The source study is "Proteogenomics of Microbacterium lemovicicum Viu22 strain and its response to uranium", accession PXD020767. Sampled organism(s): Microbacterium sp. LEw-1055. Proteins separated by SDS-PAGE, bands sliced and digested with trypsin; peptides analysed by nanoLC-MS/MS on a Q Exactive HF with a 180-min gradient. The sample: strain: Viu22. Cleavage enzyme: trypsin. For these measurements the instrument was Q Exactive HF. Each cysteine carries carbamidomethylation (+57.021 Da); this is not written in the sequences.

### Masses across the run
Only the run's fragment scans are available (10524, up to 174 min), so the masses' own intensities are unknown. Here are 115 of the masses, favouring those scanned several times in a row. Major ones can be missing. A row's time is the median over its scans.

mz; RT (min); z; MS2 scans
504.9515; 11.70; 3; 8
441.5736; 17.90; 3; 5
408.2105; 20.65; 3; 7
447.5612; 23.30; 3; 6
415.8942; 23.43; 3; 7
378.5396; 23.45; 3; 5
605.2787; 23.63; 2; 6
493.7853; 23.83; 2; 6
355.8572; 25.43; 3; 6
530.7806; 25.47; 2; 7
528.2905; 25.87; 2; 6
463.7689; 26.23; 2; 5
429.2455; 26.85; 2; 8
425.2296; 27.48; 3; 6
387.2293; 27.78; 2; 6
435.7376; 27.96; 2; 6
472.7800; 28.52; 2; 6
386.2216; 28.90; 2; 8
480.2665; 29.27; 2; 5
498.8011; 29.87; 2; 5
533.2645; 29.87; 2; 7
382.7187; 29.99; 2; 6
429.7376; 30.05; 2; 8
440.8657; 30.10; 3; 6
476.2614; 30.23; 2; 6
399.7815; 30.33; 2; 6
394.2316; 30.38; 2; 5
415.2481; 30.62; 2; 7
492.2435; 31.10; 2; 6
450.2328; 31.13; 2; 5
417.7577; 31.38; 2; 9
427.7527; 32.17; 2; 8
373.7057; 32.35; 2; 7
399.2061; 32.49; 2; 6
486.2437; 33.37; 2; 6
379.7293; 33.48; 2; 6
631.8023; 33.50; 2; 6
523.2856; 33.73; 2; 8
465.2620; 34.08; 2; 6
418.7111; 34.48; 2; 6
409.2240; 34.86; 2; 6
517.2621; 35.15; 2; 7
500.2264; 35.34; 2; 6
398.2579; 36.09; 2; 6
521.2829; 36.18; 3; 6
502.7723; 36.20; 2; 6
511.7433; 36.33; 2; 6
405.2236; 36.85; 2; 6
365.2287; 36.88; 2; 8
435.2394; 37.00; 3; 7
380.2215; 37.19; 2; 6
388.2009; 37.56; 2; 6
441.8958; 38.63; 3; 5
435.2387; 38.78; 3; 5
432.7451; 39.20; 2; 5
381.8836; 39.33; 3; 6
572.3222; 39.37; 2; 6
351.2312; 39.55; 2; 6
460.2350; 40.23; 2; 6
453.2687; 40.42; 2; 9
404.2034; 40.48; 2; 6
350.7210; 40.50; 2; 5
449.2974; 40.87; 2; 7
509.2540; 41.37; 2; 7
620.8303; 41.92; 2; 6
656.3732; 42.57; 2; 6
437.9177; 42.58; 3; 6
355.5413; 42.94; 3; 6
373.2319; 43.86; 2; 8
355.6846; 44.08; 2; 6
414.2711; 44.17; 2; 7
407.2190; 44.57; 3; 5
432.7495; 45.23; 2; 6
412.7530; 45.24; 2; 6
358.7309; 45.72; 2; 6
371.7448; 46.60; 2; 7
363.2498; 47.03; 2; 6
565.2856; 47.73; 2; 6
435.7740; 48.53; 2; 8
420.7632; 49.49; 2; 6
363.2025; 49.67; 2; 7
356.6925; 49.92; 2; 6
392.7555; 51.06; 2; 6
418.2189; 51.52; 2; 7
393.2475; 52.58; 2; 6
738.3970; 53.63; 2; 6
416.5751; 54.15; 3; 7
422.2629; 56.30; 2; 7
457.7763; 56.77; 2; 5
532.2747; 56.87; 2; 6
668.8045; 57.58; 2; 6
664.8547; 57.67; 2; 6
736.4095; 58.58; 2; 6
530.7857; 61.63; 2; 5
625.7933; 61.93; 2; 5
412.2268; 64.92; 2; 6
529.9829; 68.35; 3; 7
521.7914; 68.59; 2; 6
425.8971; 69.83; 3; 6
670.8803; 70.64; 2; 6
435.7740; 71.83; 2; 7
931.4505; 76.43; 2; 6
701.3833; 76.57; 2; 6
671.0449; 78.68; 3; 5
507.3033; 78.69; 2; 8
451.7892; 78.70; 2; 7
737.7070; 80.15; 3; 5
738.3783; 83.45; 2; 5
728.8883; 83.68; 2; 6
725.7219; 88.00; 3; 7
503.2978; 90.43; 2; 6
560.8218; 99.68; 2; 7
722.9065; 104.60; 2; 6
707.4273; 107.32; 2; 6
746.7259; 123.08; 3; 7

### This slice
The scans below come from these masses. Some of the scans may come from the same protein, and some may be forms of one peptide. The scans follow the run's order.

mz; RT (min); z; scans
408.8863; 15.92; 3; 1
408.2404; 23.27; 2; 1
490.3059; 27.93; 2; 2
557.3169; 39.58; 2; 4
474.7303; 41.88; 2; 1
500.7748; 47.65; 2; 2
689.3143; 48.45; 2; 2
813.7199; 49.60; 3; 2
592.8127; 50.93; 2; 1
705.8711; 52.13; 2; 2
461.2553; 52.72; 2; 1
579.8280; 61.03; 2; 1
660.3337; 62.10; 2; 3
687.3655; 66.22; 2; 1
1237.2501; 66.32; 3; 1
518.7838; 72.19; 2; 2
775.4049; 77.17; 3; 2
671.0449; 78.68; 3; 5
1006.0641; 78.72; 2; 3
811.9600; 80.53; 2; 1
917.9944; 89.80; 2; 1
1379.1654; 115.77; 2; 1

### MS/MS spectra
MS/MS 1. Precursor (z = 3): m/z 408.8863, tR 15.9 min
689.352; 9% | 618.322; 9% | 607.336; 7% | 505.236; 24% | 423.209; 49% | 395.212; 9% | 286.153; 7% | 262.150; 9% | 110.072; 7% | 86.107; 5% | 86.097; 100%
Marked peaks:
  262.150 y2 +SR
  505.236 y4 +NE
  618.322 y5 +I
  689.352 y6 +A
  286.153 b2 +RE
  423.209 b3 +H
  607.336 b5 +LA
  395.212 a3
  86.097 imm L/I
  110.072 imm H
Top hit: REHLAINESR
Match probability: 0.99
Alternatives: n/a

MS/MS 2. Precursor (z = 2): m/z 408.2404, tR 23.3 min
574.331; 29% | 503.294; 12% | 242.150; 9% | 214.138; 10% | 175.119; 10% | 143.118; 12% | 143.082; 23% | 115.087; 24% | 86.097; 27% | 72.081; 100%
Marked peaks:
  175.119 y1 +R
  503.294 y5
  574.331 y6 +A
  143.082 b2 +AA
  242.150 b3 +V
  115.087 a2
  72.081 imm V
  86.097 imm L/I
Top hit: AAVAGAISR
Match probability: 0.90
Alternatives: n/a

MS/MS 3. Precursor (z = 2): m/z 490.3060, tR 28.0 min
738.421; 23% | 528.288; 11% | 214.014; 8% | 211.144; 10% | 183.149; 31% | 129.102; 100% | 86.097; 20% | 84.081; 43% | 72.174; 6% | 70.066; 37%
Marked peaks:
  528.288 y5
  738.421 y7 +PL
  70.066 imm P
  84.081 imm K-NH3
  86.097 imm L/I
Top hit: KLPLAANPR
Match probability: 0.90
Alternatives: n/a

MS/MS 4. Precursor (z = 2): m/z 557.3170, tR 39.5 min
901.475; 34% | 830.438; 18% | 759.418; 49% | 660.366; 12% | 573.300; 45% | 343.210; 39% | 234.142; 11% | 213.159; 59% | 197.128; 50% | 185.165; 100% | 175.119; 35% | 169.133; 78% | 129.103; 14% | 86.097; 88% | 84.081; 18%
Marked peaks:
  175.119 y1 +R
  343.210 y3 +PA
  573.300 y5 +TE
  830.438 y8 +ASV
  901.475 y9 +A
  213.159 b2 +VL
  185.165 a2
  86.097 imm L/I
Top hit: VLAASVTEPAR
Match probability: 0.99
Alternatives: n/a

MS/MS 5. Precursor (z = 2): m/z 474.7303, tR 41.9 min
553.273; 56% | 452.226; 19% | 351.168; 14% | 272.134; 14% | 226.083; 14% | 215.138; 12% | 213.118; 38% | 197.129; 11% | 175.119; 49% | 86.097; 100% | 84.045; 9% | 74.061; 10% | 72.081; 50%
Marked peaks:
  175.119 y1 +R
  452.226 y3 +YN
  553.273 y4 +T
  226.083 b2 +(-17.03)-QN
  272.134 y2-NH3
  84.045 a1
  197.129 int. LT-H2O
  215.138 int. LT
  74.061 imm T
  86.097 imm L/I
Top hit: (-17.03)-QNGLTYNR
Match probability: 0.99
Alternatives: n/a

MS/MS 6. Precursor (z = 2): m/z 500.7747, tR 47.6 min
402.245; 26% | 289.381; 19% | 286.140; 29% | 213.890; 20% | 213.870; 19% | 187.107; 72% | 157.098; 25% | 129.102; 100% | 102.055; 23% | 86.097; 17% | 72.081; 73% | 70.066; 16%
Marked peaks:
  402.245 y4
  157.098 b2 +GV
  286.140 b3 +E
  129.102 a2
  72.081 imm V
  102.055 imm E
Top hit: GVEVVDVAGR
Match probability: 0.90
Alternatives: n/a

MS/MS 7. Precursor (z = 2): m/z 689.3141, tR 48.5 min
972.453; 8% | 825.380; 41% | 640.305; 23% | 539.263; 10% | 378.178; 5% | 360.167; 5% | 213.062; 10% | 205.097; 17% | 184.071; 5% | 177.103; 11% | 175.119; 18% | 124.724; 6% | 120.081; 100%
Marked peaks:
  175.119 y1 +R
  640.305 y6
  825.380 y8 +GQ
  972.453 y9 +F
  205.097 b2 +FG
  378.178 y3-NH3
  177.103 a2
  120.081 imm F
Top hit: FGSGGFGQTSGGYR
Match probability: 0.90
Alternatives: n/a

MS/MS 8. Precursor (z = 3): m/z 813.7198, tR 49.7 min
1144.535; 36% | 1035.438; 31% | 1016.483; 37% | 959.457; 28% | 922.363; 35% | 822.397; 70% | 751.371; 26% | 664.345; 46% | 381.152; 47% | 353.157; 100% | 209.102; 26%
Marked peaks:
  664.345 y6
  751.371 y7 +S
  822.397 y8 +A
  959.457 y9 +H
  1016.483 y10 +G
  1144.535 y11 +Q
  381.152 b4
  922.363 b10
  1035.438 b11 +I
  353.157 a4
  209.102 int. HA
Top hit: GADHPSGGDQIFIQGHASPGTYAR
Match probability: 0.90
Alternatives: n/a

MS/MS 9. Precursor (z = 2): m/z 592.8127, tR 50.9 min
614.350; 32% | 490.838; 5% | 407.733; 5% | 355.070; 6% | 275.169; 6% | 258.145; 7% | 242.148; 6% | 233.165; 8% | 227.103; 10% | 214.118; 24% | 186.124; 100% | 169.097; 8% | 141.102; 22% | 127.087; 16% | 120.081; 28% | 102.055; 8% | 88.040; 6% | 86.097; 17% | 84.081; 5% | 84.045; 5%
Marked peaks: none
Top hit: no reliable match

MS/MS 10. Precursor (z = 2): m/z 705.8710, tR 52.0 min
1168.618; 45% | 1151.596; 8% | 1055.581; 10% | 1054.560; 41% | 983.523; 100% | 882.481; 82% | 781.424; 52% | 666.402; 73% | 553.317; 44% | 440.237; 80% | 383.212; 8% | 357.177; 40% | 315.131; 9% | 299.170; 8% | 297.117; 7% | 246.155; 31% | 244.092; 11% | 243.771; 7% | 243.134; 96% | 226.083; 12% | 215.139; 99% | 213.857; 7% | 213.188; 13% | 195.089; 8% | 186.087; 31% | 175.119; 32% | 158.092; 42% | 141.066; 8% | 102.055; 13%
Marked peaks:
  175.119 y1 +R
  246.155 y2 +A
  383.212 y3 +H
  440.237 y4 +G
  553.317 y5 +L
  666.402 y6 +L
  781.424 y7 +D
  882.481 y8 +T
  983.523 y9 +T
  1054.560 y10 +A
  1168.618 y11 +N
  243.134 b2 +LE
  357.177 b3 +N
  158.092 y1-NH3
  1151.596 y11-NH3
  215.139 a2
  186.087 int. NA
  195.089 int. GH
  226.083 int. EN-H2O
  244.092 int. EN
  297.117 int. ENA-H2O
  315.131 int. ENA
  102.055 imm E
Top hit: LENATTDLLGHAR
Match probability: 0.99
Alternatives: n/a

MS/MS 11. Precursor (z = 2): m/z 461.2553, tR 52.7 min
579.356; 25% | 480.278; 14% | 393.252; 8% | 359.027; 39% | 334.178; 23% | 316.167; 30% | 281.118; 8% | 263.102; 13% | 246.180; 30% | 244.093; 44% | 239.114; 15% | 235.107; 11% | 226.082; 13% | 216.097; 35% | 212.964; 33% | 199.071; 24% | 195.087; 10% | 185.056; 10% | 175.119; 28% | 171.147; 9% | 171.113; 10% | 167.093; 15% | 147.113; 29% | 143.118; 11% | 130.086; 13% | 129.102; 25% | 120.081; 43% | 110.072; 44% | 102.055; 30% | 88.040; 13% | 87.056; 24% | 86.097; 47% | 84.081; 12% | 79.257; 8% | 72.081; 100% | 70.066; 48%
Marked peaks:
  147.113 y1 +K
  246.180 y2 +V
  393.252 y3 +F
  480.278 y4 +S
  579.356 y5 +V
  244.093 b2 +NE
  129.102 y1-H2O
  130.086 y1-NH3
  226.082 b2-H2O
  87.056 a1
  216.097 a2
  235.107 int. SF
  316.167 int. VSF-H2O
  334.178 int. VSF
  72.081 imm V
  84.081 imm K-NH3
  102.055 imm E
  120.081 imm F
Top hit: NEVVSFVK
Match probability: 0.99
Alternatives: n/a

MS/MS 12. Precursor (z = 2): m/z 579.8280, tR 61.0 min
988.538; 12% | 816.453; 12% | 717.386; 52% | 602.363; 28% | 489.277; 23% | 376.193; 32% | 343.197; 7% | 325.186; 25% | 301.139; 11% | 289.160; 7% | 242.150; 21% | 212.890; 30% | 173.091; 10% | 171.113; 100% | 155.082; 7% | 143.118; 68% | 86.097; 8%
Marked peaks:
  289.160 y3 +GGR
  376.193 y4 +S
  489.277 y5 +I
  602.363 y6 +L
  717.386 y7 +D
  816.453 y8 +V
  988.538 y10 +AT
  171.113 b2 +VA
  242.150 b3 +A
  343.197 b4 +T
  325.186 b4-H2O
  143.118 a2
  155.082 int. AT-H2O
  173.091 int. AT
  86.097 imm L/I
Top hit: VAATVDLISGGR
Match probability: 0.99
Alternatives: n/a

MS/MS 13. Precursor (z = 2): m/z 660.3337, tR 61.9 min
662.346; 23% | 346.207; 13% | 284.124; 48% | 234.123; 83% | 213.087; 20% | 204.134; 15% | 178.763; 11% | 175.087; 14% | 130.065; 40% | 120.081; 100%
Marked peaks:
  204.134 y2 +GK
  346.207 y4 +AA
  662.346 y8
  234.123 a2
  213.087 int. PD
  284.124 int. PDA
  120.081 imm F
Top hit: NFPDALSASAAAGK
Match probability: 0.60
Alternatives: anything else, 0.40

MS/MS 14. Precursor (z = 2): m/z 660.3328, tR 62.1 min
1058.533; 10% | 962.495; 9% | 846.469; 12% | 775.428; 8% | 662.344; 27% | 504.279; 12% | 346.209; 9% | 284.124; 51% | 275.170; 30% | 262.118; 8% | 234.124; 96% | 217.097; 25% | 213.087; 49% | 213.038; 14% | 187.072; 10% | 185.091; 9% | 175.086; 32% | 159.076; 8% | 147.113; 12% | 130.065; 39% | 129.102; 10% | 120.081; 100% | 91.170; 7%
Marked peaks:
  147.113 y1 +K
  275.170 y3 +AG
  346.209 y4 +A
  504.279 y6 +SA
  662.344 y8 +SA
  775.428 y9 +L
  846.469 y10 +A
  1058.533 y12 +PD
  262.118 b2 +NF
  129.102 y1-H2O
  234.124 a2
  159.076 int. SA
  185.091 int. PD-CO
  187.072 int. DA
  213.087 int. PD
  284.124 int. PDA
  120.081 imm F
Top hit: NFPDALSASAAAGK
Match probability: 0.99
Alternatives: n/a

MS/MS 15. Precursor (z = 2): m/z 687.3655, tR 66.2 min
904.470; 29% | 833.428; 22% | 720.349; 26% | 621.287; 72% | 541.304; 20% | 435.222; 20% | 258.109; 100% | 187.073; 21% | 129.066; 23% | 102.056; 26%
Marked peaks:
  435.222 y5
  621.287 y7 +GE
  720.349 y8 +V
  833.428 y9 +I
  904.470 y10 +A
  129.066 b2 +AG
  258.109 b3 +E
  541.304 b6 +VLA
  187.073 int. GE
  102.056 imm E
Top hit: AGEVLAIVGESGSGK
Match probability: 0.99
Alternatives: n/a

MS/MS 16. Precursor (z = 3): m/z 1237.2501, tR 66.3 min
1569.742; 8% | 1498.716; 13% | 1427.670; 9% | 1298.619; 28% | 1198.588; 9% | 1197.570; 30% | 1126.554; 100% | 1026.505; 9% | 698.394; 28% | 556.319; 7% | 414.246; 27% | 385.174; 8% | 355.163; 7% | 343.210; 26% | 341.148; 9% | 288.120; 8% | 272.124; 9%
Marked peaks:
  343.210 y3 +PAR
  414.246 y4 +A
  556.319 y6 +AA
  698.394 y8 +AA
  1126.554 y12
  1197.570 y13 +A
  1298.619 y14 +T
  1427.670 y15 +E
  1498.716 y16 +A
  1569.742 y17 +A
  272.124 b3 +EAA
  1026.505 b10
  288.120 int. AES
  385.174 int. PTAD
Top hit: EAAAESKPIEPTADSDVAADATAAETAPESDAAAAAPAR
Match probability: 0.90
Alternatives: n/a

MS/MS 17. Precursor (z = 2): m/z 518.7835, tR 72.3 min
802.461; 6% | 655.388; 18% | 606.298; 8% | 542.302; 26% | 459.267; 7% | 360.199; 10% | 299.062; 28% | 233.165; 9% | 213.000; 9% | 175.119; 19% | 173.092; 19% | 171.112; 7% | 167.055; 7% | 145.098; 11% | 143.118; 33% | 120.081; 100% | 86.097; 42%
Marked peaks:
  175.119 y1 +R
  360.199 y3 +GQ
  459.267 y4 +V
  606.298 y5 +M(+15.99)
  171.112 b2 +GL
  542.302 y5-CH4SO
  655.388 y6-CH4SO
  802.461 y7-CH4SO
  143.118 a2
  86.097 imm L/I
  120.081 imm F
Top hit: GLFLM(+15.99)VGQR
Match probability: 0.99
Alternatives: n/a

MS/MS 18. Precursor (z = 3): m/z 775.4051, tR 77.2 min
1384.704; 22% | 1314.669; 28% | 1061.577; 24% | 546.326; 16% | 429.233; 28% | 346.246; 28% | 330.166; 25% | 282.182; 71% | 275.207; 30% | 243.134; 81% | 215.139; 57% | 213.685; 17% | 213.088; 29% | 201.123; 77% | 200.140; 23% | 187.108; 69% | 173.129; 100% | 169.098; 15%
Marked peaks:
  275.207 y2 +KK
  346.246 y3 +A
  546.326 y5 +AE
  1061.577 y10
  1384.704 y13 +AHD
  187.108 b2 +VS
  429.233 b4 +IE
  169.098 b2-H2O
  282.182 b3-H2O
  173.129 int. SI-CO
  200.140 int. AK
  201.123 int. SI
  213.088 int. PD
  215.139 int. TI
  243.134 int. IE
  330.166 int. SIE
Top hit: VSIEVSPDLAHDTEATIAEAKK
Match probability: 0.90
Alternatives: n/a

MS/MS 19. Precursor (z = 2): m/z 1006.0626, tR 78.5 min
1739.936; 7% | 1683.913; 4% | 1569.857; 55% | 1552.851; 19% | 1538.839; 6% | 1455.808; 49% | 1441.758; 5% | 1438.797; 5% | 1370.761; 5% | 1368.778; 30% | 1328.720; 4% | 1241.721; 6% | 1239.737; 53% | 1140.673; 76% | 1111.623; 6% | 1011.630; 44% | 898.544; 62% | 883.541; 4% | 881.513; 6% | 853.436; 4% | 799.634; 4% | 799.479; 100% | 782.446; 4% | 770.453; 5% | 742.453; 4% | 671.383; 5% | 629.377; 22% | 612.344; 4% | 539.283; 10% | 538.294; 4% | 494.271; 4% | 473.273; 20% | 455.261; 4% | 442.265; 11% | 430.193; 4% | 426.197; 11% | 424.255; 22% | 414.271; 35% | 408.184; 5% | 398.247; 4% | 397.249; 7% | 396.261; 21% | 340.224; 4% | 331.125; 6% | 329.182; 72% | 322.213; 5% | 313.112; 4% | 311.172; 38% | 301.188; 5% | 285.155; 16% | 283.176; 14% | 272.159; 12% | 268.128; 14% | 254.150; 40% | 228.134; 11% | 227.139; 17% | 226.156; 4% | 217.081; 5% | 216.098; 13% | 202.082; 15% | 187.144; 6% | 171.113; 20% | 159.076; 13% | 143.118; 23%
Marked peaks:
  473.273 y4
  629.377 y5 +R
  742.453 y6 +L
  799.479 y7 +G
  898.544 y8 +V
  1011.630 y9 +I
  1140.673 y10 +E
  1239.737 y11 +V
  1368.778 y12 +E
  1455.808 y13 +S
  1569.857 y14 +N
  1739.936 y16 +GI
  159.076 b2 +GT
  272.159 b3 +L
  329.182 b4 +G
  442.265 b5 +I
  1538.839 b15
  455.261 y4-H2O
  612.344 y5-NH3
  782.446 y7-NH3
  881.513 y8-NH3
  1438.797 y13-NH3
  1552.851 y14-NH3
  254.150 b3-H2O
  311.172 b4-H2O
  424.255 b5-H2O
  538.294 b6-H2O
  539.283 b6-NH3
  853.436 b9-H2O
  301.188 a4
  414.271 a5
  143.118 int. LG-CO
  171.113 int. LG
  202.082 int. NS
  217.081 int. SE
  228.134 int. IN
  285.155 int. GIN
  313.112 int. NSE-H2O
  331.125 int. NSE
  430.193 int. NSEV
Top hit: GTLGINSEVEIVGLRPTQK
Match probability: 0.99
Alternatives: n/a

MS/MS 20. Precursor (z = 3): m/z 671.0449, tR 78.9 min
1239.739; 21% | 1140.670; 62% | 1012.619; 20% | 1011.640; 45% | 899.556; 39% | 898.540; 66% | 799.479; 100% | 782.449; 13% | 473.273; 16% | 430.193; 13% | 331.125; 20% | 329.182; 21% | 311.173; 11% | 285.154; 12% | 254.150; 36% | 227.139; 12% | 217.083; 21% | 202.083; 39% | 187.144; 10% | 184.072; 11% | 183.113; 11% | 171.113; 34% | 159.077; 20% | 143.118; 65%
Same neutral mass as scan 19, at another charge and at about the same time. Shared peaks include that scan's b2, b4, y4, y7, y8, y9, y10 and y11.
Marked peaks:
  473.273 y4
  799.479 y7 +GLR
  898.540 y8 +V
  1011.640 y9 +I
  1140.670 y10 +E
  1239.739 y11 +V
  159.077 b2 +GT
  329.182 b4 +LG
  782.449 y7-NH3
  254.150 b3-H2O
  311.173 b4-H2O
  143.118 int. LG-CO
  171.113 int. LG
  184.072 int. NS-H2O
  202.083 int. NS
  217.083 int. SE
  285.154 int. GIN
  331.125 int. NSE
  430.193 int. NSEV
Top hit: GTLGINSEVEIVGLRPTQK
Match probability: 0.90
Alternatives: n/a

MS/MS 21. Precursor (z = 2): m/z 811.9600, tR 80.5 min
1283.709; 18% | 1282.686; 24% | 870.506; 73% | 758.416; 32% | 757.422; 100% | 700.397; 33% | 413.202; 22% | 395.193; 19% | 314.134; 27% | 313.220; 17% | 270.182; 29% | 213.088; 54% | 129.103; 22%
Marked peaks:
  700.397 y7
  757.422 y8 +G
  870.506 y9 +L
  1282.686 y13
  270.182 b3 +VGI
  129.103 a2
  213.088 int. PD
  314.134 int. PDT
  413.202 int. PDTV
Top hit: VGIAPDTVLGPGLQSAK
Match probability: 0.90
Alternatives: n/a

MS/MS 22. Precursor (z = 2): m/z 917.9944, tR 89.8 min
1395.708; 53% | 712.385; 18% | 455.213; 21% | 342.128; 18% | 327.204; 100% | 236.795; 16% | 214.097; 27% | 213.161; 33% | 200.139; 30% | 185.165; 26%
Marked peaks:
  1395.708 y13
  213.161 b2 +IV
  327.204 b3 +N
  200.139 y2-H2O
  185.165 a2
  342.128 int. PED
  455.213 int. IPED
Top hit: IVNIPEDLAPDELTPAK
Match probability: 0.60
Alternatives: anything else, 0.40

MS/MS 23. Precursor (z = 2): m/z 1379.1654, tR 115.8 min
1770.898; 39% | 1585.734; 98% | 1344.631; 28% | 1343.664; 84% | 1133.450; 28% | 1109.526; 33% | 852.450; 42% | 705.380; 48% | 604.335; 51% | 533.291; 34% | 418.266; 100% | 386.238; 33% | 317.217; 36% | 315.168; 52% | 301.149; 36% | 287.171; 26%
Marked peaks:
  317.217 y3 +GIK
  418.266 y4 +T
  533.291 y5 +D
  604.335 y6 +A
  705.380 y7 +T
  852.450 y8 +F
  1109.526 y10 +EQ
  1343.664 y12 +SF
  1585.734 y14 +NQ
  301.149 b4
  315.168 int. SGGI
Top hit: VSGGITGTEADALNQSFEQFTADTGIK
Match probability: 0.90
Alternatives: n/a

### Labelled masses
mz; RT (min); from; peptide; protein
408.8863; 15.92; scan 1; REHLAINESR; -
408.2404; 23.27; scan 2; AAVAGAISR; Asp23/Gls24 family envelope stress response protein (A0AAD3ZZ12)
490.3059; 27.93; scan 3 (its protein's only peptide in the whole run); KLPLAANPR; NAD(P)H-quinone dehydrogenase (A0ACD4B9Z8) (rests on one peptide)
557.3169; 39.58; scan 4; VLAASVTEPAR; -
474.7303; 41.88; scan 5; (-17.03)-QNGLTYNR; rplT
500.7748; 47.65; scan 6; GVEVVDVAGR; -
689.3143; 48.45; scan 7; FGSGGFGQTSGGYR; -
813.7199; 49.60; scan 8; GADHPSGGDQIFIQGHASPGTYAR; -
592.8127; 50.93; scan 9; unknown; -
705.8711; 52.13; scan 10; LENATTDLLGHAR; -
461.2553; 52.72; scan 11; NEVVSFVK; metG
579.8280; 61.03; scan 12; VAATVDLISGGR; -
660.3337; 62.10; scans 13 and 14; NFPDALSASAAAGK; -
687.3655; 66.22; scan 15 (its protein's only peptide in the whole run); AGEVLAIVGESGSGK; ABC transporter ATP-binding protein (A0A4Y3QL68) (rests on one peptide)
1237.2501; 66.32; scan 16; EAAAESKPIEPTADSDVAADATAAETAPESDAAAAAPAR; -
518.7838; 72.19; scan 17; GLFLM(+15.99)VGQR; -
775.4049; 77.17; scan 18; VSIEVSPDLAHDTEATIAEAKK; -
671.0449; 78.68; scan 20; GTLGINSEVEIVGLRPTQK; -
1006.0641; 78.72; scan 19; GTLGINSEVEIVGLRPTQK; -
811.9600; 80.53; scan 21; VGIAPDTVLGPGLQSAK; -
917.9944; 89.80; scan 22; IVNIPEDLAPDELTPAK (uncertain); a variant or close relative of topA, if the peptide is right
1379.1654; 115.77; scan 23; VSGGITGTEADALNQSFEQFTADTGIK; -